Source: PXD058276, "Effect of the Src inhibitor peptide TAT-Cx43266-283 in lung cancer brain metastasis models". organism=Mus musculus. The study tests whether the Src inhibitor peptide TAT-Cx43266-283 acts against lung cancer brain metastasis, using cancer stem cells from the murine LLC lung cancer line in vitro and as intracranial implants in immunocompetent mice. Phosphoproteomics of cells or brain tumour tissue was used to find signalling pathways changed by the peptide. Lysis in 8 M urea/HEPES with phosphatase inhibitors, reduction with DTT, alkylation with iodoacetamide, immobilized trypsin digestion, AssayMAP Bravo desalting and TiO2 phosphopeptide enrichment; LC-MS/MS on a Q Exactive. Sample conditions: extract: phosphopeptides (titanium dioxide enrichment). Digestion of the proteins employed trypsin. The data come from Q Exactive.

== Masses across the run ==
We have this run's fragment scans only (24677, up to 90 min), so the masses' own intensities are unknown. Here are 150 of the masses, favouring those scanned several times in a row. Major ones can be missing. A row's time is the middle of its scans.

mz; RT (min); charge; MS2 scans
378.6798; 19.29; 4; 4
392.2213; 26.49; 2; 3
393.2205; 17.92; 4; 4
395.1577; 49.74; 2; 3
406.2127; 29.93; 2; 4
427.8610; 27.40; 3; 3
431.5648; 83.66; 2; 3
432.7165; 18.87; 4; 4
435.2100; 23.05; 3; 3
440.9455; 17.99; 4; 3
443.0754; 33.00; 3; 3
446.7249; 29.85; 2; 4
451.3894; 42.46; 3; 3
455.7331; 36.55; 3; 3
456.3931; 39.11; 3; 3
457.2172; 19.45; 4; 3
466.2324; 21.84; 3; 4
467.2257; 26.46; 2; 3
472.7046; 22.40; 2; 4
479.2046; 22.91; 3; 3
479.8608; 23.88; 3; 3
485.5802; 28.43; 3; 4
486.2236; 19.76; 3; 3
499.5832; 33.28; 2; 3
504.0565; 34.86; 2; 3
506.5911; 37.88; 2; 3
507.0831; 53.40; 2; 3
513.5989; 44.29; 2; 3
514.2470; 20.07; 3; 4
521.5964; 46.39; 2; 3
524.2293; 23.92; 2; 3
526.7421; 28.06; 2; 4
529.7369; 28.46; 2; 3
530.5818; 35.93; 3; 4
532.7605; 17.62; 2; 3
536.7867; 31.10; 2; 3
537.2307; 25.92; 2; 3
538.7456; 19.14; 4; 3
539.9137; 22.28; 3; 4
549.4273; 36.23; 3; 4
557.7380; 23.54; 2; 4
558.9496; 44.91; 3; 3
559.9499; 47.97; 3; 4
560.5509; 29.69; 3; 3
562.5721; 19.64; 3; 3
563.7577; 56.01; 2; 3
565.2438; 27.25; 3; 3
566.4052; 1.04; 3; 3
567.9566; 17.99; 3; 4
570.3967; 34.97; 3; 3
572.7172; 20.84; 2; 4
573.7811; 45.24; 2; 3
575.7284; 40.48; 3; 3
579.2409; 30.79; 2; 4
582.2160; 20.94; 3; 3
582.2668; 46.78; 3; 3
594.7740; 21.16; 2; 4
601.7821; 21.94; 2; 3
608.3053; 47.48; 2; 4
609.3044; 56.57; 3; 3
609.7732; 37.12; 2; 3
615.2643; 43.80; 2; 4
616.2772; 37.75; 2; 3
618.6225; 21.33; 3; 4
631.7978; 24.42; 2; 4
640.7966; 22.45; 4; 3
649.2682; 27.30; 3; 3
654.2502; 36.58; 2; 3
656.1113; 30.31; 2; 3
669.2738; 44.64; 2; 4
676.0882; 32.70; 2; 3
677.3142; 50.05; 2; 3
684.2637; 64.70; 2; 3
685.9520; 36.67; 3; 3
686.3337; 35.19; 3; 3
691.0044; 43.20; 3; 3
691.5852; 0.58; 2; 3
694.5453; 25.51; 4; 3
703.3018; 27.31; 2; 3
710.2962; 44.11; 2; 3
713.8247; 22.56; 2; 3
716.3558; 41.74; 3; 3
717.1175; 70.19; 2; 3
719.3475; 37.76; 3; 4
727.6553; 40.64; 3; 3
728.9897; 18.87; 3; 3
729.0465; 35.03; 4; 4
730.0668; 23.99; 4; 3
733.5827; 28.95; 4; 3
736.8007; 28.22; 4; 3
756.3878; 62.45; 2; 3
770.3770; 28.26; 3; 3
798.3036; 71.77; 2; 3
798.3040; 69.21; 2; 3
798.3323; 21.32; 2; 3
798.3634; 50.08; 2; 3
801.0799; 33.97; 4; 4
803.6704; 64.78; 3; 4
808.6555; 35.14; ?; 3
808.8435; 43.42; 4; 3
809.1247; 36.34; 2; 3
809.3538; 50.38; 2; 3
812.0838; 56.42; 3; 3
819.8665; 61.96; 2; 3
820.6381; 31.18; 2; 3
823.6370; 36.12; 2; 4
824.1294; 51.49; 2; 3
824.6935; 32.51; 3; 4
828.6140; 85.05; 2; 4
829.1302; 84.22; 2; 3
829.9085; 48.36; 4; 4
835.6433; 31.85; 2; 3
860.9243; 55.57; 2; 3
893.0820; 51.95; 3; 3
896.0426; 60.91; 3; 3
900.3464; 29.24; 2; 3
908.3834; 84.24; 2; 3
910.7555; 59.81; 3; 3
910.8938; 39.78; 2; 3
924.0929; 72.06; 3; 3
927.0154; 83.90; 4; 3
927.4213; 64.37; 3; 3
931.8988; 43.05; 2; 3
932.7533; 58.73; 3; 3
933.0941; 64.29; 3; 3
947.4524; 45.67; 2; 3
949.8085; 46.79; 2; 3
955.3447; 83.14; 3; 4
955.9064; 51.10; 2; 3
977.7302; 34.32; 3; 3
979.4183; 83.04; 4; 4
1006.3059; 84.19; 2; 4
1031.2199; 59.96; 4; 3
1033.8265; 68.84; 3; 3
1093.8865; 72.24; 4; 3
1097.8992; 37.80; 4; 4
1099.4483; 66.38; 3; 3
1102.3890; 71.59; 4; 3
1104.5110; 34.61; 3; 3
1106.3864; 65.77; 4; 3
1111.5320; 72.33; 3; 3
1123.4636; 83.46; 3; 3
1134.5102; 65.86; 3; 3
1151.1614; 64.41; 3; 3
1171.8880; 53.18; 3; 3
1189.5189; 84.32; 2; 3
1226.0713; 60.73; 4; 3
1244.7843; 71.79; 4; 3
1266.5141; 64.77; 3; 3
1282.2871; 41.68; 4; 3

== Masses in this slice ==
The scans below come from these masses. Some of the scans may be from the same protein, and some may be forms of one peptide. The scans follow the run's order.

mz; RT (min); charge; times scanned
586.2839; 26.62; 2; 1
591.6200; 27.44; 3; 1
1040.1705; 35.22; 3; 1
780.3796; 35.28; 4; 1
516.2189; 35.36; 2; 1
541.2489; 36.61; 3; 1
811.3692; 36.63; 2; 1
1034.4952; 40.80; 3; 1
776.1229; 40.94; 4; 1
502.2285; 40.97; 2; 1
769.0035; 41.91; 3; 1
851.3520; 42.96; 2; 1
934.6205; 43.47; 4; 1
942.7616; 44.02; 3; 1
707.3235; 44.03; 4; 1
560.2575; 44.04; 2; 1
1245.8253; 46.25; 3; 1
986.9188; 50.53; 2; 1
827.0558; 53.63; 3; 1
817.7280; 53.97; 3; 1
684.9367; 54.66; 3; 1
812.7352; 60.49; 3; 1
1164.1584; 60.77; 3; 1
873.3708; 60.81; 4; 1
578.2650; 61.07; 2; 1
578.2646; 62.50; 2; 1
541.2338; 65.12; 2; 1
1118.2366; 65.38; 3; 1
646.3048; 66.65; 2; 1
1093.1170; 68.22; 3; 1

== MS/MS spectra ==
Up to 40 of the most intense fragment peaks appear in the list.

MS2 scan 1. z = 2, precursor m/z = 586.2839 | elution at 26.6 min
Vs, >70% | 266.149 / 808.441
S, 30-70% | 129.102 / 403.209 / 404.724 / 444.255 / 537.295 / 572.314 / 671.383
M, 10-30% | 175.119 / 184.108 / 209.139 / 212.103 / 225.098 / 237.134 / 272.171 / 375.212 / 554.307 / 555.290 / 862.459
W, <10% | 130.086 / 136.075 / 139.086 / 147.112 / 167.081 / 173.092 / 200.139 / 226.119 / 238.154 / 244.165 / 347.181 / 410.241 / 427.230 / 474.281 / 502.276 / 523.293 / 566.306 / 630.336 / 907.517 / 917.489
Fragment ions: 167.08 (b2-H3PO4), 173.09 (internal-TA), 175.12 (y1), 209.14 (internal-VH-CO), 226.12 (internal-QP), 237.13 (internal-VH), 266.15 (b3-H3PO4), 403.21 (b4-H3PO4), 404.72 (y7 2+), 427.23 (y4-NH3), 444.26 (y4), 502.28 (b5-H3PO4), 537.30 (parent-H3PO4 2+), 554.31 (y5-H2O), 555.29 (y5-NH3), 572.31 (y5), 630.34 (b6-H3PO4), 671.38 (y6), 808.44 (y7), 907.52 (y8)
Rank 1: S(+79.97)PVHVQPTAR
Confidence: 99%
Other contenders: none found
From: AHNAK nucleoprotein 2 (Ahnak2, A0A7N9VR94)

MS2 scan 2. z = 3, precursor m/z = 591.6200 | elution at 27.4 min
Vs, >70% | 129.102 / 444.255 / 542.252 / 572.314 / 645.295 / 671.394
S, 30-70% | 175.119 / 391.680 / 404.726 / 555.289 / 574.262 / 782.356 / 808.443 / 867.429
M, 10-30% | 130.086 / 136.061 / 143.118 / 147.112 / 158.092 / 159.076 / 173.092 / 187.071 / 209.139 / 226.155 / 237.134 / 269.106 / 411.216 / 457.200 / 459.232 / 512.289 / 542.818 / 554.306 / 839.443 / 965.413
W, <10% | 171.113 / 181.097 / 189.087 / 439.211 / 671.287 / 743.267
Against scan 1, the neutral mass is about 601.28 Da heavier. The peaks in common include that scan's y1, y4, y5, y6, y7 and y7 2+.
Fragment ions: 158.09 (y1-NH3), 173.09 (internal-TA), 175.12 (y1), 189.09 (a2), 209.14 (internal-VH-CO), 237.13 (internal-VH), 404.73 (y7 2+), 444.26 (y4), 554.31 (y5-H2O), 555.29 (y5-NH3), 572.31 (y5), 671.39 (y6), 808.44 (y7), 867.43 (b8-H3PO4), 965.41 (b8)
Rank 1: DTTQRS(+79.97)PVHVQPTAR
Confidence: 60%
Other contenders: DT(+79.97)TQRSPVHVQPTAR (25%); DTT(+79.97)QRSPVHVQPTAR (5%)
The doubt is over which residue is modified.
From: AHNAK nucleoprotein 2 (Ahnak2, A0A7N9VR94)

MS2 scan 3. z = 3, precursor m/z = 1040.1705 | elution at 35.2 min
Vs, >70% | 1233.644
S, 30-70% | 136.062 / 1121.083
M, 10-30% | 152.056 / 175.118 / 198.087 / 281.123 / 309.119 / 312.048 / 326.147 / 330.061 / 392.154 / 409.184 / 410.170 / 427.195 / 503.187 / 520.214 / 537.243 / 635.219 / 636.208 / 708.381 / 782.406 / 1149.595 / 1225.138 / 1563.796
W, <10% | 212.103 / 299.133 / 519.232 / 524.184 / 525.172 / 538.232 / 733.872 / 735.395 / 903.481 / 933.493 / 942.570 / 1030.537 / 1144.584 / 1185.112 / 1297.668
Fragment ions: 175.12 (y1), 212.10 (b2-H2O), 299.13 (b3-H3PO4), 427.20 (b4-H3PO4), 525.17 (b4), 635.22 (b5-H2O), 636.21 (b5-NH3), 708.38 (y7), 733.87 (y15 2+), 782.41 (y16 2+), 933.49 (y9), 1030.54 (y10), 1121.08 (y22 2+), 1144.58 (y12), 1149.60 (y23 2+), 1185.11 (y24 2+), 1225.14 (y25-NH3 2+), 1233.64 (y25 2+), 1297.67 (y26 2+), 1563.80 (y16)
Rank 1: QTS(+79.97)QQPAGPPAQQRPPPQGGPPQPGPGPQR
Confidence: 55%
Other contenders: QT(+79.97)SQQPAGPPAQQRPPPQGGPPQPGPGPQR (35%)
The doubt is over which residue is modified.
From: Synapsin-1 (Syn1, O88935)

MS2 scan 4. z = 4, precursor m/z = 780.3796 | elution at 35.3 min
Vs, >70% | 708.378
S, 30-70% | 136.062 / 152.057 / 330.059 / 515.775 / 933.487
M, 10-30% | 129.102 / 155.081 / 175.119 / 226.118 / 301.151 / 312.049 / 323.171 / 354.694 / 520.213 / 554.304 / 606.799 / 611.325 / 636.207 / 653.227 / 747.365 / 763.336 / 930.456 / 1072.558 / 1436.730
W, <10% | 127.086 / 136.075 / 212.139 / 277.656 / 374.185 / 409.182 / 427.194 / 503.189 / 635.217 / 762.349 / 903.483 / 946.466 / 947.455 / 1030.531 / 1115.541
Fragment ions: 127.09 (internal-GP-CO), 155.08 (internal-GP), 175.12 (y1), 226.12 (internal-QP), 277.66 (y5 2+), 323.17 (internal-PPQ), 354.69 (y7 2+), 427.19 (b4-H3PO4), 515.78 (y10 2+), 554.30 (y5), 611.33 (y6), 635.22 (b5-H2O), 636.21 (b5-NH3), 653.23 (b5), 708.38 (y7), 933.49 (y9), 1072.56 (y21 2+)
Rank 1: QTS(+79.97)QQPAGPPAQQRPPPQGGPPQPGPGPQR
Confidence: 55%
Other contenders: QT(+79.97)SQQPAGPPAQQRPPPQGGPPQPGPGPQR (35%)
The doubt is over which residue is modified.
From: Synapsin-1 (Syn1, O88935)

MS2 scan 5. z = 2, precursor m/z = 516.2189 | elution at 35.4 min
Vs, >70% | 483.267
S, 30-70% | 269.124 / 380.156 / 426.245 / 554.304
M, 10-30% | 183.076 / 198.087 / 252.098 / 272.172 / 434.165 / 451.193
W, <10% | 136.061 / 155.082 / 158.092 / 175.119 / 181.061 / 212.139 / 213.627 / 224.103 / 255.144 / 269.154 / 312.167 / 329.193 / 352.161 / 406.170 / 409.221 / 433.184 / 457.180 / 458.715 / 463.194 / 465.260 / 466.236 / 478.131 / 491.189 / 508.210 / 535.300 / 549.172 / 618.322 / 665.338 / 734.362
Fragment ions: 155.08 (a2), 158.09 (y1-NH3), 175.12 (y1), 183.08 (b2), 252.10 (b3-H3PO4), 255.14 (y2-NH3), 272.17 (y2), 312.17 (y3-NH3), 329.19 (y3), 380.16 (b4-H3PO4), 409.22 (y4-NH3), 426.25 (y4), 451.19 (b5-H3PO4), 466.24 (y5-NH3), 478.13 (b4), 483.27 (y5), 508.21 (b6-H3PO4), 549.17 (b5), 554.30 (y6), 665.34 (y7-NH3)
Rank 1: (-17.03)-QAS(+79.97)QAGPGPR
Confidence: 99%
Other contenders: none found
From: Synapsin-1 (Syn1, O88935)

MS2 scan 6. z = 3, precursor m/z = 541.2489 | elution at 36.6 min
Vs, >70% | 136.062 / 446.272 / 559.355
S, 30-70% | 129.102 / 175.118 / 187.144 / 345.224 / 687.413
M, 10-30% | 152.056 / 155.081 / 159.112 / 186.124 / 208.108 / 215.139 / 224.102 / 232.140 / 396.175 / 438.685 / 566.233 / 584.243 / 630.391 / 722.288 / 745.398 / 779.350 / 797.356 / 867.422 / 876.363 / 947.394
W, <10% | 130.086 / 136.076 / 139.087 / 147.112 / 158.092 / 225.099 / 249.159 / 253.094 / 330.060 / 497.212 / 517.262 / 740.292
Fragment ions: 155.08 (internal-PG), 158.09 (y1-NH3), 175.12 (y1), 187.14 (internal-LT-CO), 215.14 (internal-LT), 225.10 (internal-SH), 232.14 (y2), 345.22 (y3), 446.27 (y4), 497.21 (b5), 559.36 (y5), 566.23 (b6-H2O), 584.24 (b6), 630.39 (y6), 687.41 (y7), 740.29 (b8-H3PO4)
Rank 1: GSHSQSSS(+79.97)PGALTLGR
Confidence: 70%
Other contenders: GSHSQSS(+79.97)SPGALTLGR (25%)
The doubt is over which residue is modified.
From: Synapsin-1 (Syn1, O88935)

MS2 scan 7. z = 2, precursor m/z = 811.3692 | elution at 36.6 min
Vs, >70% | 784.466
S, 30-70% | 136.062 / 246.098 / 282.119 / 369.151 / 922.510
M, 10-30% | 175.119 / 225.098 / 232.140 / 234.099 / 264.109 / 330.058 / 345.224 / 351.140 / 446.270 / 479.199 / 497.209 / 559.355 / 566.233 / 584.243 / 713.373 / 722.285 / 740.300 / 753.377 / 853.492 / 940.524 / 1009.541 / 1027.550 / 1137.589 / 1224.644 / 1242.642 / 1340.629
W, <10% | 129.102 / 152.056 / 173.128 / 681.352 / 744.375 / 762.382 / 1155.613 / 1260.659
Fragment ions: 175.12 (y1), 225.10 (internal-SH), 232.14 (y2), 264.11 (b3-H2O), 282.12 (b3), 345.22 (y3), 351.14 (b4-H2O), 369.15 (b4), 446.27 (y4), 479.20 (b5-H2O), 497.21 (b5), 559.36 (y5), 566.23 (b6-H2O), 584.24 (b6), 740.30 (b8-H3PO4), 762.38 (parent-H3PO4 2+), 784.47 (y8), 853.49 (y9-H3PO4), 940.52 (y10-H3PO4), 1027.55 (y11-H3PO4), 1155.61 (y12-H3PO4), 1242.64 (y13-H3PO4), 1340.63 (y13)
Rank 1: GSHSQSSS(+79.97)PGALTLGR
Confidence: 95%
Other contenders: none found
From: Synapsin-1 (Syn1, O88935)

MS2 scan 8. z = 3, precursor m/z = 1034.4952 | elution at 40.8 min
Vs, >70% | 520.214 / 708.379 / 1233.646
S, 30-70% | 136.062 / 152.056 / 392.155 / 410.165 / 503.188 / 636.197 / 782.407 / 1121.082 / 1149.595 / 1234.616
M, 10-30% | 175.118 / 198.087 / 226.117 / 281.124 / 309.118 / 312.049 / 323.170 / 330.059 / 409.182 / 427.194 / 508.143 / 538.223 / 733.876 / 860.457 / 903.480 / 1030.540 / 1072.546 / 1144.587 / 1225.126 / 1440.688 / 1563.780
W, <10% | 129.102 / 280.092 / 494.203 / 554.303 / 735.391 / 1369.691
Fragment ions: 175.12 (y1), 226.12 (internal-QP), 323.17 (internal-PPQ), 410.17 (b4-H3PO4), 508.14 (b4), 538.22 (b5-H3PO4), 554.30 (y5), 636.20 (b5), 708.38 (y7), 733.88 (y15 2+), 782.41 (y16 2+), 860.46 (y17 2+), 1030.54 (y10), 1072.55 (y21 2+), 1121.08 (y22 2+), 1144.59 (y12), 1149.60 (y23 2+), 1225.13 (y25-NH3 2+), 1233.65 (y25 2+), 1369.69 (y14), 1440.69 (b14-H3PO4), 1563.78 (y16)
Rank 1: (-17.03)-QTS(+79.97)QQPAGPPAQQRPPPQGGPPQPGPGPQR
Confidence: 60%
Other contenders: (-17.03)-QT(+79.97)SQQPAGPPAQQRPPPQGGPPQPGPGPQR (30%)
The doubt is over which residue is modified.
From: Synapsin-1 (Syn1, O88935)

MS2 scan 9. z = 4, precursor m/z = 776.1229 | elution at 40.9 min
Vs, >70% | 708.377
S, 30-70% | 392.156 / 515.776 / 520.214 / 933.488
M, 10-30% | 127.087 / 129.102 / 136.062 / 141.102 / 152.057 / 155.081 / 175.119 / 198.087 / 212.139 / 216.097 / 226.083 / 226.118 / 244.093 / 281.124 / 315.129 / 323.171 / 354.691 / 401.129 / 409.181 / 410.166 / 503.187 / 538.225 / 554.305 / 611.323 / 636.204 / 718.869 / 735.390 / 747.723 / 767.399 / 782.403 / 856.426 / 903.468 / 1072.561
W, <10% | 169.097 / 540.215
Fragment ions: 127.09 (internal-GP-CO), 141.10 (internal-PA-CO), 155.08 (internal-GP), 169.10 (internal-PA), 175.12 (y1), 226.12 (internal-QP), 323.17 (internal-PPQ), 354.69 (y7 2+), 410.17 (b4-H3PO4), 515.78 (y10 2+), 538.23 (b5-H3PO4), 554.31 (y5), 611.32 (y6), 636.20 (b5), 708.38 (y7), 747.72 (y22 3+), 782.40 (y16 2+), 933.49 (y9), 1072.56 (y21 2+)
Rank 1: (-17.03)-QTS(+79.97)QQPAGPPAQQRPPPQGGPPQPGPGPQR
Confidence: 55%
Other contenders: (-17.03)-QT(+79.97)SQQPAGPPAQQRPPPQGGPPQPGPGPQR (35%)
The doubt is over which residue is modified.
From: Synapsin-1 (Syn1, O88935)

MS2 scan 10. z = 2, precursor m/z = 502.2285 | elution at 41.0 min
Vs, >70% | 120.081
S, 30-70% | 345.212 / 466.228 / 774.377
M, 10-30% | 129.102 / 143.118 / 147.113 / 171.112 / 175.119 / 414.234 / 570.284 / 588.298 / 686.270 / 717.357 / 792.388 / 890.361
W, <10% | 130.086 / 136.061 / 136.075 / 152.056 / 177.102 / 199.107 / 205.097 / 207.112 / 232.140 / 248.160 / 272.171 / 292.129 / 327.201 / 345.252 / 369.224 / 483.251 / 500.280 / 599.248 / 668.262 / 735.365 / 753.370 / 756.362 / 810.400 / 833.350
Fragment ions: 120.08 (Imm-F), 129.10 (y1-H2O), 130.09 (y1-NH3), 143.12 (a2), 147.11 (y1), 171.11 (b2), 177.10 (internal-GF-CO), 199.11 (internal-PT), 205.10 (internal-GF), 248.16 (y2), 292.13 (internal-GFS), 327.20 (y3-H2O), 345.21 (y3), 414.23 (y4-H3PO4), 588.30 (y6-H3PO4), 599.25 (y5), 668.26 (y6-H2O), 686.27 (y6), 735.37 (y7-H3PO4), 792.39 (y8-H3PO4), 833.35 (y7), 890.36 (y8)
Rank 1: LGFSSS(+79.97)PTK
Confidence: 95%
Other contenders: none found
From: AHNAK nucleoprotein 2 (Ahnak2, A0A7N9VR94)

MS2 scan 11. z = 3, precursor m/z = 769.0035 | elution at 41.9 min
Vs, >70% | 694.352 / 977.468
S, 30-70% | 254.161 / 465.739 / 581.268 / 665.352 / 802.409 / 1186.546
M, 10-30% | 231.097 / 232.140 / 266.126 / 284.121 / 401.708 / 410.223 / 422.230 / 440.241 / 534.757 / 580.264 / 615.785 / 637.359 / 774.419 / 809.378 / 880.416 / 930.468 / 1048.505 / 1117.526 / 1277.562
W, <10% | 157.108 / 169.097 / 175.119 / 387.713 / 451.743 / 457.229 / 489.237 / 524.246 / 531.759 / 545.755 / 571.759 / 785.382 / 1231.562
Fragment ions: 157.11 (y1-H2O), 169.10 (internal-AP), 175.12 (y1), 232.14 (y2), 254.16 (b2), 266.13 (internal-QH), 401.71 (b6 2+), 422.23 (b3-H2O), 440.24 (b3), 457.23 (b7-NH3 2+), 465.74 (b7 2+), 489.24 (y9 2+), 524.25 (y4), 545.76 (b8 2+), 580.26 (b9-H3PO4 2+), 581.27 (y5), 615.79 (b10-H3PO4 2+), 637.36 (a5), 665.35 (b5), 694.35 (y6), 774.42 (a6), 785.38 (b6-NH3), 802.41 (b6), 809.38 (y7), 880.42 (y8), 930.47 (b7), 977.47 (y9), 1048.51 (y10), 1117.53 (y11-H3PO4), 1277.56 (y12-H3PO4)
Rank 1: RPWPQHQC(+57.02)S(+79.97)APADLGYEGR
Confidence: 99%
Other contenders: none found
From: Protein phosphatase 1E (Ppm1e, Q80TL0)

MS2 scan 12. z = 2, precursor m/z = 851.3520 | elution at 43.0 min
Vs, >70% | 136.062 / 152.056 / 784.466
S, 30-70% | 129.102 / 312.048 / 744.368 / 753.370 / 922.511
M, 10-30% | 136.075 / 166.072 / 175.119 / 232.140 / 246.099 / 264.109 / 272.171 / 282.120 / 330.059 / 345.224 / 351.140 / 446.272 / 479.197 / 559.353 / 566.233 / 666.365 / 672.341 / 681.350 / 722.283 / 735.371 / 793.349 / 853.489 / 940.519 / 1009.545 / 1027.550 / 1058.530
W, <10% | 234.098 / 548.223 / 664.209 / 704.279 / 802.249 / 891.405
Against scan 7, the neutral mass is about 79.97 Da heavier. Shared peaks include that scan's b3, y1, y2, y3, y4, y5 and y8. Shifted by that mass: that scan's b6 to 664.21.
Fragment ions: 175.12 (y1), 232.14 (y2), 264.11 (b3-H2O), 282.12 (b3), 345.22 (y3), 351.14 (b4-H3PO4), 446.27 (y4), 479.20 (b5-H3PO4), 559.35 (y5), 566.23 (b6-H3PO4), 664.21 (b6), 784.47 (y8), 853.49 (y9-H3PO4), 940.52 (y10-H3PO4), 1027.55 (y11-H3PO4)
Rank 1: GSHS(+79.97)QSSS(+79.97)PGALTLGR
Confidence: 90%
Other contenders: GSHS(+79.97)QSS(+79.97)SPGALTLGR (5%)
The doubt is over which residue is modified.
From: Synapsin-1 (Syn1, O88935)

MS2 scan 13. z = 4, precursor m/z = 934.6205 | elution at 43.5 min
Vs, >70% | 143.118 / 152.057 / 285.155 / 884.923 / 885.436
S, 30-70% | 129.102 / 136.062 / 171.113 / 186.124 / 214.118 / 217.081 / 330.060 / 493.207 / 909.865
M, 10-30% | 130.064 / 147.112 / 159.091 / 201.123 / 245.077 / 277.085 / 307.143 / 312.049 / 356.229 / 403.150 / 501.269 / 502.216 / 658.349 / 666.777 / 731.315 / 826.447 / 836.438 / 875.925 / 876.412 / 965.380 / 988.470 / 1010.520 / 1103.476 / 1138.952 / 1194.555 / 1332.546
Fragment ions: 129.10 (y1-H2O), 143.12 (a2), 147.11 (y1), 159.09 (Imm-W), 171.11 (b2), 186.12 (internal-VN-CO), 214.12 (internal-VN), 217.08 (internal-SE), 245.08 (internal-ED), 285.16 (b3), 307.14 (y2), 493.21 (y4), 666.78 (y12 2+), 731.32 (y6), 909.87 (y17 2+), 965.38 (y18-NH3 2+), 1103.48 (y9), 1138.95 (y21-H3PO4 2+), 1332.55 (y12)
Rank 1: AVNVSEESEWTENS(+79.97)FQGGQEDGGDDKETHGEC(+57.02)K
Confidence: 45%
Other contenders: AVNVSEES(+79.97)EWTENSFQGGQEDGGDDKETHGEC(+57.02)K (20%); AVNVS(+79.97)EESEWTENSFQGGQEDGGDDKETHGEC(+57.02)K (15%); AVNVSEESEWT(+79.97)ENSFQGGQEDGGDDKETHGEC(+57.02)K (5%)
The doubt is over which residue is modified.
From: Protein phosphatase 1E (Ppm1e, Q80TL0)

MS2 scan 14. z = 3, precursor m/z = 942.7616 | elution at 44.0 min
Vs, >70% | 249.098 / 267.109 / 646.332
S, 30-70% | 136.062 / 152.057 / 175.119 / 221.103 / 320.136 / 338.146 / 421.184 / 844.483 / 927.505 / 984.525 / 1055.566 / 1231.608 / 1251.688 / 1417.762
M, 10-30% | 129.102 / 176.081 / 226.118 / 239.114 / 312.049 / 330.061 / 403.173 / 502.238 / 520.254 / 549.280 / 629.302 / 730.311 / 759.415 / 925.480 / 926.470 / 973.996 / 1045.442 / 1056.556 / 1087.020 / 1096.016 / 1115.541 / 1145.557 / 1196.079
Fragment ions: 175.12 (y1), 226.12 (internal-AGP), 239.11 (a2), 249.10 (b2-H2O), 267.11 (b2), 320.14 (b3-H2O), 338.15 (b3), 421.18 (b4-H2O), 520.25 (b5-H2O), 549.28 (y4), 629.30 (y5-NH3), 646.33 (y5), 759.42 (y6), 927.51 (y8), 974.00 (y18-H3PO4 2+), 984.53 (y9), 1055.57 (y10), 1096.02 (y20-H3PO4 2+), 1145.56 (y21-H3PO4 2+), 1231.61 (y23-H3PO4 2+), 1251.69 (y12), 1417.76 (y14-H3PO4)
Rank 1: EHATVEDEERDPS(+79.97)PVAGPALPPNYR
Confidence: 99%
Other contenders: none found
From: GPALPP motifs-containing protein 1 (Gpalpp1, Q69ZC8)

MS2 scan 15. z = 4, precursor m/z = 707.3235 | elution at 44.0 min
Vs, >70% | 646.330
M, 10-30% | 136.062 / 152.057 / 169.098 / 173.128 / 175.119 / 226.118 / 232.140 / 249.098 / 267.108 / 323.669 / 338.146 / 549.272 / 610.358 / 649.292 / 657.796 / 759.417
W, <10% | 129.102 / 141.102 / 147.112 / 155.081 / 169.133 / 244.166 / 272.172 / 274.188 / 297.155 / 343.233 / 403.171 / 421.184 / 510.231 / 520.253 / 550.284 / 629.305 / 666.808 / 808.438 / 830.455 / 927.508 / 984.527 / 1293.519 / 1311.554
Same neutral mass as scan 14, in a different charge state and at about the same time. Recurring here: that scan's b2, b3, y1, y4, y5, y6, y8 and y9.
Fragment ions: 141.10 (internal-PA-CO), 155.08 (internal-GP), 169.10 (internal-PA), 175.12 (y1), 226.12 (internal-AGP), 249.10 (b2-H2O), 267.11 (b2), 297.16 (internal-AGPA), 323.67 (y5 2+), 338.15 (b3), 421.18 (b4-H2O), 520.25 (b5-H2O), 549.27 (y4), 629.31 (y5-NH3), 646.33 (y5), 649.29 (b6-H2O), 759.42 (y6), 830.46 (y7), 927.51 (y8), 984.53 (y9), 1293.52 (b11-H2O), 1311.55 (b11)
Rank 1: EHATVEDEERDPS(+79.97)PVAGPALPPNYR
Confidence: 85%
Other contenders: another sequence or form (15%)
From: GPALPP motifs-containing protein 1 (Gpalpp1, Q69ZC8)

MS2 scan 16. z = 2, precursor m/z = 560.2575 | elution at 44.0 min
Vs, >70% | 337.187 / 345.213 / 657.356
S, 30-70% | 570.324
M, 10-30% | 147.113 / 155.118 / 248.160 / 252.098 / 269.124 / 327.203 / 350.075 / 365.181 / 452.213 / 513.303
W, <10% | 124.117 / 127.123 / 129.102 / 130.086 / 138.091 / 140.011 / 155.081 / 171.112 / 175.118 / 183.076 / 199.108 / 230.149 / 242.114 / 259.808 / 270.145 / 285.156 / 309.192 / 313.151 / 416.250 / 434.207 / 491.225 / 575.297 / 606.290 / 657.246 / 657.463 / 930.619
Fragment ions: 129.10 (y1-H2O), 130.09 (y1-NH3), 147.11 (y1), 155.08 (a2), 171.11 (internal-PT-CO), 183.08 (b2), 199.11 (internal-PT), 230.15 (y2-H2O), 242.11 (internal-SGP), 248.16 (y2), 252.10 (b3-H3PO4), 270.15 (internal-APT), 313.15 (internal-SGPA), 327.20 (y3-H2O), 345.21 (y3), 350.08 (b3), 365.18 (b4-H3PO4), 416.25 (y4), 452.21 (b5-H3PO4), 513.30 (y5), 570.32 (y6), 606.29 (b7-H3PO4), 657.36 (y7)
Rank 1: (-17.03)-QAS(+79.97)ISGPAPTK
Confidence: 99%
Other contenders: none found
From: Synapsin-1 (Syn1, O88935)

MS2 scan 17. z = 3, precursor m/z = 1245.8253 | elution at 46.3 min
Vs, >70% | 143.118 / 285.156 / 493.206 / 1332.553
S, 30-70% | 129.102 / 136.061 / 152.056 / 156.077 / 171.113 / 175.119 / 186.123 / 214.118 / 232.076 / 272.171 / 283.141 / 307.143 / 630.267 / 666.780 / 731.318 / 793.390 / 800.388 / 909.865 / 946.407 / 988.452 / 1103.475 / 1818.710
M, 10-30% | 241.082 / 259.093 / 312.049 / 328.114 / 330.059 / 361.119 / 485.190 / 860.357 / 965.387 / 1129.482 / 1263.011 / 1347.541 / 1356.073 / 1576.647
Fragment ions: 129.10 (y1-H2O), 143.12 (a2), 171.11 (b2), 186.12 (internal-VN-CO), 214.12 (internal-VN), 241.08 (internal-EE-H2O), 259.09 (internal-EE), 285.16 (b3), 307.14 (y2), 493.21 (y4), 630.27 (y5), 666.78 (y12 2+), 731.32 (y6), 860.36 (y7), 909.87 (y17 2+), 965.39 (y18-NH3 2+), 988.45 (y8), 1103.48 (y9), 1263.01 (y23 2+), 1332.55 (y12), 1347.54 (y24-NH3 2+), 1818.71 (y17)
Rank 1: AVNVS(+79.97)EESEWTENSFQGGQEDGGDDKETHGEC(+57.02)K
Confidence: 65%
Other contenders: AVNVSEES(+79.97)EWTENSFQGGQEDGGDDKETHGEC(+57.02)K (20%)
The doubt is over which residue is modified.
From: Protein phosphatase 1E (Ppm1e, Q80TL0)

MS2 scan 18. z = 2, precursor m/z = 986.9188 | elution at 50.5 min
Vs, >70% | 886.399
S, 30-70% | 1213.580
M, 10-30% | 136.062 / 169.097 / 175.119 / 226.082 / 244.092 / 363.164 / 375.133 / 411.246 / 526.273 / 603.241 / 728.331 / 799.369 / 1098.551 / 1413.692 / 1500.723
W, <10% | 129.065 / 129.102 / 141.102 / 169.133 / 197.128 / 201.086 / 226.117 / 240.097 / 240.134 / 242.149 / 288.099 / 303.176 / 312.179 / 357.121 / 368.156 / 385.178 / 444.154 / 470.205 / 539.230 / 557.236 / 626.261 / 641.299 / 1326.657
Fragment ions: 175.12 (y1), 244.09 (b3-H3PO4), 312.18 (y2), 375.13 (b4-H3PO4), 411.25 (y3), 526.27 (y4), 641.30 (y5), 728.33 (y6), 799.37 (y7), 886.40 (y8), 1098.55 (y10), 1213.58 (y11), 1326.66 (y12), 1413.69 (y13), 1500.72 (y14)
Rank 1: SSS(+79.97)MSSIDLVSASDDVHR
Confidence: 45%
Other contenders: SS(+79.97)SMSSIDLVSASDDVHR (30%); S(+79.97)SSMSSIDLVSASDDVHR (20%)
The doubt is over which residue is modified.
From: Ceramide transfer protein (Cert1, Q9EQG9)

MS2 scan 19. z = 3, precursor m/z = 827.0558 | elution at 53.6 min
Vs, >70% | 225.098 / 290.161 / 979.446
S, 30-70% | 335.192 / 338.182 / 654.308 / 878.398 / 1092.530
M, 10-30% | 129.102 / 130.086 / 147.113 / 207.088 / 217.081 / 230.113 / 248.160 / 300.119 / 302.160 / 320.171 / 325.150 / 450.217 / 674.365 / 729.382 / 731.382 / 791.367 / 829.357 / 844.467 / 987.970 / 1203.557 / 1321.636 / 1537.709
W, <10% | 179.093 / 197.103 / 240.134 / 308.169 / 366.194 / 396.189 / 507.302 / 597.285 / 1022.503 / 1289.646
Fragment ions: 129.10 (y1-H2O), 130.09 (y1-NH3), 147.11 (y1), 197.10 (a2), 207.09 (b2-H2O), 217.08 (internal-SE), 225.10 (b2), 230.11 (internal-TQ), 248.16 (y2), 320.17 (b3-H2O), 335.19 (y3), 338.18 (b3), 366.19 (b8-H3PO4 2+), 396.19 (y7 2+), 450.22 (y4), 597.29 (y5), 654.31 (y6), 674.37 (b7-H3PO4), 731.38 (b8-H3PO4), 791.37 (y7), 829.36 (b8), 844.47 (b9-H3PO4), 878.40 (y8), 979.45 (y9), 1022.50 (y20-H3PO4 2+), 1092.53 (y10), 1203.56 (y11-NH3), 1289.65 (b13-H3PO4), 1321.64 (y12), 1537.71 (y14)
Rank 1: HSLPS(+79.97)GLGLSETQITSHGFDSTK
Confidence: 99%
Other contenders: none found
From: Arfaptin-1 (Arfip1, G5E8V9)

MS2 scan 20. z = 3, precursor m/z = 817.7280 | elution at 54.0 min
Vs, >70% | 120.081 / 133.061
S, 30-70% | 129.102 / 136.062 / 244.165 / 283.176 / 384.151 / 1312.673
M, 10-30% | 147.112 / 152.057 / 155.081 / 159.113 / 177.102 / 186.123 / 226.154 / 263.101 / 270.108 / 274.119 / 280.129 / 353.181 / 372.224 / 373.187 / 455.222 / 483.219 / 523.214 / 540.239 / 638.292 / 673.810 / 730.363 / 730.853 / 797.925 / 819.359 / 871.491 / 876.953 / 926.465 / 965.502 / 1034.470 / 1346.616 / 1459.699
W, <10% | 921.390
Fragment ions: 120.08 (Imm-F), 129.10 (y1-H2O), 147.11 (y1), 226.15 (y2-H2O), 244.17 (y2), 283.18 (internal-PGK), 372.22 (y4), 797.93 (y16 2+), 871.49 (y9), 876.95 (y18 2+), 1312.67 (y13)
Rank 1: MPS(+79.97)FGVSAPGKPSQEASLEVGAPK
Confidence: 80%
Other contenders: MPSFGVS(+79.97)APGKPSQEASLEVGAPK (10%)
The doubt is over which residue is modified.
From: AHNAK nucleoprotein 2 (Ahnak2, A0A7N9VR94)

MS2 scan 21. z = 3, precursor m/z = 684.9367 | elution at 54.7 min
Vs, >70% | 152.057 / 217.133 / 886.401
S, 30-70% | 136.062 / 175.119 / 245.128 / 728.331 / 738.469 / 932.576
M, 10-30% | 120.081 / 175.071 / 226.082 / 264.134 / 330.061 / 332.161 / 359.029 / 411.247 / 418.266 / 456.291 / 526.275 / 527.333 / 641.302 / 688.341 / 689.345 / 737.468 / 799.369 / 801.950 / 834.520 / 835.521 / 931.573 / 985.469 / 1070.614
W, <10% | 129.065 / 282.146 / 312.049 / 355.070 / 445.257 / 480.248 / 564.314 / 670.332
Fragment ions: 175.07 (b2), 175.12 (y1), 411.25 (y3), 526.28 (y4), 641.30 (y5), 728.33 (y6), 799.37 (y7), 886.40 (y8), 985.47 (y9)
Rank 1: SSS(+79.97)MS(+79.97)SIDLVSASDDVHR
Confidence: 25%
Other contenders: SSSMS(+79.97)S(+79.97)IDLVSASDDVHR (25%); SSS(+79.97)MSS(+79.97)IDLVSASDDVHR (25%); another sequence or form (25%)
The doubt is over which residue is modified.
From: Ceramide transfer protein (Cert1, Q9EQG9), if the peptide is right

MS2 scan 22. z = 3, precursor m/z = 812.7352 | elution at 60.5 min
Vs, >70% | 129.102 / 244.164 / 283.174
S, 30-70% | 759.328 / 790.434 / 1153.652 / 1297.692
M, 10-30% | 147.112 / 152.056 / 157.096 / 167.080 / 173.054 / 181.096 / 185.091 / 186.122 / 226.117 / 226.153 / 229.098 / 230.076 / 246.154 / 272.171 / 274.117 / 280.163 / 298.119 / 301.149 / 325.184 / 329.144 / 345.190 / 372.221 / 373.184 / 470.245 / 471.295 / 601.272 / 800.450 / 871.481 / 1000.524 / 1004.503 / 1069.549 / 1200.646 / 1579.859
Fragment ions: 129.10 (y1-H2O), 147.11 (y1), 226.12 (internal-APG), 226.15 (y2-H2O), 229.10 (b2), 244.16 (y2), 283.17 (internal-PGK), 298.12 (b3-H3PO4), 325.18 (internal-VGAP), 372.22 (y4), 601.27 (b6-H3PO4), 790.43 (y16 2+), 800.45 (y8), 871.48 (y9), 1000.52 (y10), 1200.65 (y12), 1297.69 (y13), 1579.86 (y16)
Rank 1: MPS(+79.97)FGVSAPGKPSLEASLEVGAPK
Confidence: 80%
Other contenders: MPSFGVS(+79.97)APGKPSLEASLEVGAPK (20%)
The doubt is over which residue is modified.
From: AHNAK nucleoprotein 2 (Ahnak2, A0A7N9VR94)

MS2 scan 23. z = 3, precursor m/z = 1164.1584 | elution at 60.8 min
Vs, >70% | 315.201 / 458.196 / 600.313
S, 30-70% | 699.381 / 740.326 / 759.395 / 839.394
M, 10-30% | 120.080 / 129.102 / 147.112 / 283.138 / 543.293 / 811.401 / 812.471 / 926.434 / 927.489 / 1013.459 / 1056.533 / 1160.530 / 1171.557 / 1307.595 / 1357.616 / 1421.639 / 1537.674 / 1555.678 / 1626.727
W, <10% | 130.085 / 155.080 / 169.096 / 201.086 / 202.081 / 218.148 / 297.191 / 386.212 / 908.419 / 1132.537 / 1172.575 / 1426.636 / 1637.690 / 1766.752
Fragment ions: 120.08 (Imm-F), 129.10 (y1-H2O), 130.09 (y1-NH3), 147.11 (y1), 155.08 (internal-PG), 169.10 (internal-PA), 201.09 (internal-EA), 202.08 (internal-NS), 218.15 (y2), 283.14 (internal-PGQ), 297.19 (y3-H2O), 315.20 (y3), 458.20 (b4), 543.29 (y5), 600.31 (y6), 699.38 (y7), 740.33 (b7), 811.40 (a8), 812.47 (y8), 839.39 (b8), 908.42 (b9-H2O), 926.43 (b9), 927.49 (y9), 1013.46 (b10), 1056.53 (y10), 1132.54 (a11), 1160.53 (b11), 1171.56 (y11), 1307.60 (b12), 1357.62 (y13), 1421.64 (b13), 1426.64 (y14-H3PO4), 1555.68 (y15-H3PO4), 1626.73 (y16-H3PO4), 1766.75 (b16)
Rank 1: GREDPGQVSSFFNSEEAES(+79.97)GEDEDIVGPMPAK
Confidence: 98%
Other contenders: none found
From: GPALPP motifs-containing protein 1 (Gpalpp1, Q69ZC8)

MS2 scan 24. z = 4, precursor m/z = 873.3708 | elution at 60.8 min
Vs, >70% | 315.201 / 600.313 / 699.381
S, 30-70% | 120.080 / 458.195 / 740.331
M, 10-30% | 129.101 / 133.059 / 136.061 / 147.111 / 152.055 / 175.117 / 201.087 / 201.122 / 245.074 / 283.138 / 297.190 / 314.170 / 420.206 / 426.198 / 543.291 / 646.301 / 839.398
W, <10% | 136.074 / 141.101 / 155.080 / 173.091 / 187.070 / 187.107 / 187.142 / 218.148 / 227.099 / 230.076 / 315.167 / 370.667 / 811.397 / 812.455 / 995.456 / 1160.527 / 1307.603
Fragment ions: 120.08 (Imm-F), 129.10 (y1-H2O), 147.11 (y1), 155.08 (internal-PG), 173.09 (internal-EA-CO), 187.07 (internal-GE), 187.11 (internal-VS), 201.09 (internal-EA), 201.12 (y2-NH3), 218.15 (y2), 245.07 (internal-ED), 283.14 (internal-PGQ), 297.19 (y3-H2O), 315.20 (y3), 370.67 (b7 2+), 420.21 (b8 2+), 458.20 (b4), 543.29 (y5), 600.31 (y6), 699.38 (y7), 740.33 (b7), 811.40 (a8), 812.46 (y8), 839.40 (b8), 995.46 (b10-H2O), 1160.53 (b11), 1307.60 (b12)
Rank 1: GREDPGQVSSFFNS(+79.97)EEAESGEDEDIVGPMPAK
Confidence: 45%
Other contenders: GREDPGQVSSFFNSEEAES(+79.97)GEDEDIVGPMPAK (40%); another sequence or form (15%)
The doubt is over which residue is modified.
From: GPALPP motifs-containing protein 1 (Gpalpp1, Q69ZC8)

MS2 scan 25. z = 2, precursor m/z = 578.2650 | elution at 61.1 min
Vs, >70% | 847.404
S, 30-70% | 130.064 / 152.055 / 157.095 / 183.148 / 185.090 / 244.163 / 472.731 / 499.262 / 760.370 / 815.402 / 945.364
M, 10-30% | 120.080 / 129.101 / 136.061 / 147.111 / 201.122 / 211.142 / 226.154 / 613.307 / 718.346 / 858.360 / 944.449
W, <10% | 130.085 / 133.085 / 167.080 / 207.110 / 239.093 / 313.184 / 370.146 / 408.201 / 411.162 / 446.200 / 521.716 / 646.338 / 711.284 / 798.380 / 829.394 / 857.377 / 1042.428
Fragment ions: 120.08 (Imm-F), 129.10 (y1-H2O), 130.09 (y1-NH3), 147.11 (y1), 157.10 (internal-PS-CO), 167.08 (internal-PS-H2O), 183.15 (a2), 185.09 (internal-PS), 211.14 (b2), 226.15 (y2-H2O), 244.16 (y2), 313.18 (y3-H3PO4), 411.16 (y3), 446.20 (internal-PSFN), 472.73 (y8-H3PO4 2+), 499.26 (y4-H3PO4), 521.72 (y8 2+), 613.31 (y5-H3PO4), 711.28 (y5), 760.37 (y6-H3PO4), 847.40 (y7-H3PO4), 858.36 (y6), 944.45 (y8-H3PO4), 945.36 (y7), 1042.43 (y8)
Rank 1: LPSFNWS(+79.97)PK
Confidence: 99%
Other contenders: none found
From: AHNAK nucleoprotein 2 (Ahnak2, A0A7N9VR94)

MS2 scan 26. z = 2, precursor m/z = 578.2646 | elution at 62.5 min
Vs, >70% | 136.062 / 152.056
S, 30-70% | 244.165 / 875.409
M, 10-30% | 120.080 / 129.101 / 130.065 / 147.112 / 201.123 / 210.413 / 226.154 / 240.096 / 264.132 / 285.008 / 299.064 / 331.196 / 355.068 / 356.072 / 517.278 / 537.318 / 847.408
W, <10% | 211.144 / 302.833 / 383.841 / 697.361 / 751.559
Same precursor as scan 25. A modification may sit on another residue here, which would move the fragments between the two sites. Shared peaks include scan 25's b2, y1 and y2.
Fragment ions: 120.08 (Imm-F), 129.10 (y1-H2O), 147.11 (y1), 211.14 (b2), 226.15 (y2-H2O), 244.17 (y2), 331.20 (y3), 517.28 (y4), 847.41 (y7-H3PO4)
Rank 1: LPS(+79.97)FNWSPK
Confidence: 98%
Other contenders: none found
From: AHNAK nucleoprotein 2 (Ahnak2, A0A7N9VR94)

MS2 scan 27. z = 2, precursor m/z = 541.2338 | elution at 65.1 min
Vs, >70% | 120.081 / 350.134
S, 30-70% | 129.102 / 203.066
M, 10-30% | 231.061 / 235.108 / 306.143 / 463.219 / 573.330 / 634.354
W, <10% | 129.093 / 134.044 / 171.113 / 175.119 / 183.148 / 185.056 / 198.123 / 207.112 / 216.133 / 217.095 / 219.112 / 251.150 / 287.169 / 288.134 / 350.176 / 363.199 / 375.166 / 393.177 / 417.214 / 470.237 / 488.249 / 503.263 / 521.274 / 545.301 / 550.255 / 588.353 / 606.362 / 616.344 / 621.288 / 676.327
Fragment ions: 120.08 (Imm-F), 134.04 (y1), 198.12 (b2-H2O), 203.07 (y2-H3PO4), 207.11 (internal-SF-CO), 216.13 (b2), 217.10 (internal-SF-H2O), 219.11 (internal-FA), 235.11 (internal-SF), 288.13 (internal-SFA-H2O), 306.14 (internal-SFA), 350.13 (y3-H3PO4), 363.20 (b3), 393.18 (internal-SFAS), 417.21 (b4-NH3), 463.22 (y4-H3PO4), 503.26 (b5-H2O), 521.27 (b5), 606.36 (a6), 616.34 (b6-H2O), 621.29 (y6-H3PO4), 634.35 (b6)
Rank 1: KSFASLFS(+79.97)D
Confidence: 99%
Other contenders: none found
From: Synapsin-1 (Syn1, O88935) (or a close relative)

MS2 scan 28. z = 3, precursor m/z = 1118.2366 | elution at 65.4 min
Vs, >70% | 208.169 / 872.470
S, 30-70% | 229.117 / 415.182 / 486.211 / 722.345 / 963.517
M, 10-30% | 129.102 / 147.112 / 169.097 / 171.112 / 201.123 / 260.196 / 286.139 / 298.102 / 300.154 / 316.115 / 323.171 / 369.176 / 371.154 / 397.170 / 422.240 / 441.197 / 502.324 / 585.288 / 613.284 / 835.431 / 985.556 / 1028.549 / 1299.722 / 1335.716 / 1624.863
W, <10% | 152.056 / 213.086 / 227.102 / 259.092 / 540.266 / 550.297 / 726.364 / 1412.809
Fragment ions: 129.10 (y1-H2O), 147.11 (y1), 169.10 (internal-AP), 171.11 (internal-VA), 201.12 (a2), 213.09 (internal-PD), 229.12 (b2), 260.20 (y2), 286.14 (internal-ADV), 298.10 (internal-EAD-H2O), 300.15 (b3), 316.12 (internal-EAD), 323.17 (internal-PPQ), 371.15 (internal-PSAD), 397.17 (b4-H2O), 415.18 (b4), 422.24 (internal-PPQV), 502.32 (y4), 550.30 (internal-PPQVQ), 585.29 (b6), 613.28 (internal-PSADLE), 872.47 (y8), 985.56 (y9), 1299.72 (y12), 1335.72 (y25-H3PO4 2+), 1412.81 (y13), 1624.86 (y15)
Rank 1: VEADVAPPQVQGDLKT(+79.97)PDLSVQLPSADLELK
Confidence: 90%
Other contenders: none found
From: AHNAK nucleoprotein 2 (Ahnak2, A0A7N9VR94)

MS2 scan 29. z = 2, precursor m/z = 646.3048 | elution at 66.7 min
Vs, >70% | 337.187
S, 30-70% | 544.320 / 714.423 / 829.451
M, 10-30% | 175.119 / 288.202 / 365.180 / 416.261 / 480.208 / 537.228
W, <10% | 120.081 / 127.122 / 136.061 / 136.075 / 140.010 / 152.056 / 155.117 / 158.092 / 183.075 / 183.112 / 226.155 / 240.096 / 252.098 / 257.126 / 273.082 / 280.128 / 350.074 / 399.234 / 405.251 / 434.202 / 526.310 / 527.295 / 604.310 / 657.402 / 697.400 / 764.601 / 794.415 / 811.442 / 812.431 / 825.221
Fragment ions: 158.09 (y1-NH3), 175.12 (y1), 183.08 (b2), 252.10 (b3-H3PO4), 257.13 (internal-QQ), 288.20 (y2), 350.07 (b3), 365.18 (b4-H3PO4), 399.23 (y3-NH3), 416.26 (y3), 480.21 (b5-H3PO4), 526.31 (y4-H2O), 527.30 (y4-NH3), 537.23 (b6-H3PO4), 544.32 (y4), 657.40 (y5), 697.40 (y6-NH3), 714.42 (y6), 811.44 (y7-H2O), 812.43 (y7-NH3), 829.45 (y7)
Rank 1: (-17.03)-QAS(+79.97)LDGLQQLR
Confidence: 99%
Other contenders: none found
From: TBC1 domain family member 25 (Tbc1d25, A1A5B6)

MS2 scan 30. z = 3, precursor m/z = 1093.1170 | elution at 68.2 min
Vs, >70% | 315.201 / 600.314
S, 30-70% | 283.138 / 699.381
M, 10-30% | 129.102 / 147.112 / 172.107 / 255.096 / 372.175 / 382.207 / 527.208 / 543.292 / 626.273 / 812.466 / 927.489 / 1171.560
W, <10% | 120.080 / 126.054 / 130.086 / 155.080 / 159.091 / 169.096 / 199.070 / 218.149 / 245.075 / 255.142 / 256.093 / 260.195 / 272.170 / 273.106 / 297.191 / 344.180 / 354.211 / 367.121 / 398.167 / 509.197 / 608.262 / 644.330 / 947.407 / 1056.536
Relative to scan 23, this peptide measures about 213.12 Da lighter. Shared peaks include scan 23's y3, y5, y6, y7, y8, y9, y10 and y11. Moved by the same mass: that scan's b4 to 245.08 (b2 here), b7 to 527.21 (b5 here), b8 to 626.27 (b6 here), b11 to 947.41 (b9 here).
Fragment ions: 120.08 (Imm-F), 129.10 (y1-H2O), 130.09 (y1-NH3), 147.11 (y1), 155.08 (internal-PG), 169.10 (internal-PA), 218.15 (y2), 245.08 (b2), 283.14 (internal-PGQ), 297.19 (y3-H2O), 315.20 (y3), 382.21 (internal-PGQV), 398.17 (internal-DPGQ), 509.20 (b5-H2O), 527.21 (b5), 543.29 (y5), 600.31 (y6), 608.26 (b6-H2O), 626.27 (b6), 699.38 (y7), 812.47 (y8), 927.49 (y9), 947.41 (b9), 1056.54 (y10), 1171.56 (y11)
Rank 1: EDPGQVSSFFNSEEAES(+79.97)GEDEDIVGPMPAK
Confidence: 55%
Other contenders: EDPGQVSSFFNS(+79.97)EEAESGEDEDIVGPMPAK (25%); EDPGQVSS(+79.97)FFNSEEAESGEDEDIVGPMPAK (5%); another sequence or form (15%)
The doubt is over which residue is modified.
From: GPALPP motifs-containing protein 1 (Gpalpp1, Q69ZC8)

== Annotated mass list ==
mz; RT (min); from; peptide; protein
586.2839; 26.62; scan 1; S(+79.97)PVHVQPTAR; Ahnak2
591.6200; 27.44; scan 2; DTTQRS(+79.97)PVHVQPTAR (site uncertain); Ahnak2
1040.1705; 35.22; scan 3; QTS(+79.97)QQPAGPPAQQRPPPQGGPPQPGPGPQR (site uncertain); Syn1
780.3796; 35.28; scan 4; QTS(+79.97)QQPAGPPAQQRPPPQGGPPQPGPGPQR (site uncertain); Syn1
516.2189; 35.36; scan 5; (-17.03)-QAS(+79.97)QAGPGPR; Syn1
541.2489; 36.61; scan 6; GSHSQSSS(+79.97)PGALTLGR (site uncertain); Syn1
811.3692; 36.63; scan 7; GSHSQSSS(+79.97)PGALTLGR; Syn1
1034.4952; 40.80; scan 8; (-17.03)-QTS(+79.97)QQPAGPPAQQRPPPQGGPPQPGPGPQR (site uncertain); Syn1
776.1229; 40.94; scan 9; (-17.03)-QTS(+79.97)QQPAGPPAQQRPPPQGGPPQPGPGPQR (site uncertain); Syn1
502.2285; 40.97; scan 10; LGFSSS(+79.97)PTK; Ahnak2
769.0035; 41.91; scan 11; RPWPQHQC(+57.02)S(+79.97)APADLGYEGR; Ppm1e
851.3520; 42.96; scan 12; GSHS(+79.97)QSSS(+79.97)PGALTLGR (site uncertain); Syn1
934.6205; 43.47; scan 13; AVNVSEESEWTENS(+79.97)FQGGQEDGGDDKETHGEC(+57.02)K (site uncertain); Ppm1e
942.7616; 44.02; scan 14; EHATVEDEERDPS(+79.97)PVAGPALPPNYR; Gpalpp1
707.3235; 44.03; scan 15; EHATVEDEERDPS(+79.97)PVAGPALPPNYR; Gpalpp1
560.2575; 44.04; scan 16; (-17.03)-QAS(+79.97)ISGPAPTK; Syn1
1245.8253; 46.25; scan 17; AVNVS(+79.97)EESEWTENSFQGGQEDGGDDKETHGEC(+57.02)K (site uncertain); Ppm1e
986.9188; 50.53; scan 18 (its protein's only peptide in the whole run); SSS(+79.97)MSSIDLVSASDDVHR (site uncertain); Cert1 (rests on one peptide)
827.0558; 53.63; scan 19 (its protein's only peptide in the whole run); HSLPS(+79.97)GLGLSETQITSHGFDSTK; Arfip1 (rests on one peptide)
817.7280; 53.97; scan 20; MPS(+79.97)FGVSAPGKPSQEASLEVGAPK (site uncertain); Ahnak2
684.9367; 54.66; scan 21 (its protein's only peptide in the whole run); SSS(+79.97)MS(+79.97)SIDLVSASDDVHR (only a guess); Cert1, if the peptide is right (rests on one peptide)
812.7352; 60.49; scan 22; MPS(+79.97)FGVSAPGKPSLEASLEVGAPK (site uncertain); Ahnak2
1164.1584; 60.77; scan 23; GREDPGQVSSFFNSEEAES(+79.97)GEDEDIVGPMPAK; Gpalpp1
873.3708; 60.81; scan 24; GREDPGQVSSFFNS(+79.97)EEAESGEDEDIVGPMPAK (site uncertain); Gpalpp1
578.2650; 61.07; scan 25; LPSFNWS(+79.97)PK; Ahnak2
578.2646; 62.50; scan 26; LPS(+79.97)FNWSPK; Ahnak2
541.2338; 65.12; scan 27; KSFASLFS(+79.97)D; Syn1 (or a close relative)
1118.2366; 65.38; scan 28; VEADVAPPQVQGDLKT(+79.97)PDLSVQLPSADLELK; Ahnak2
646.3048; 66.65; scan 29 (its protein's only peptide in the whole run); (-17.03)-QAS(+79.97)LDGLQQLR; Tbc1d25 (rests on one peptide)
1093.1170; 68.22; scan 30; EDPGQVSSFFNSEEAES(+79.97)GEDEDIVGPMPAK (site uncertain); Gpalpp1

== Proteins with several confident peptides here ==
- Scans 1, 2, 10, 20, 22, 25, 26 and 28: 7 peptides of AHNAK nucleoprotein 2 (Ahnak2, A0A7N9VR94). These scans cover residues 501-555, 1711-1734, 2700-2708, 3378-3392 and 3412-3420 of its 3501 residues.
- Scans 3, 4, 5, 6, 7, 8, 9, 12, 16 and 27: 5 peptides of Synapsin-1 (Syn1, O88935). These scans cover residues 431-476, 566-576, 603-612 and 698-706 of its 706 residues. 1 of the peptides could also come from a close relative.
- Scans 11, 13 and 17: 2 peptides of Protein phosphatase 1E (Ppm1e, Q80TL0). These scans cover residues 491-542 of its 749 residues.
- Scans 14, 15, 23, 24 and 30: 3 peptides of GPALPP motifs-containing protein 1 (Gpalpp1, Q69ZC8). These scans cover residues 16-40 and 128-159 of its 346 residues.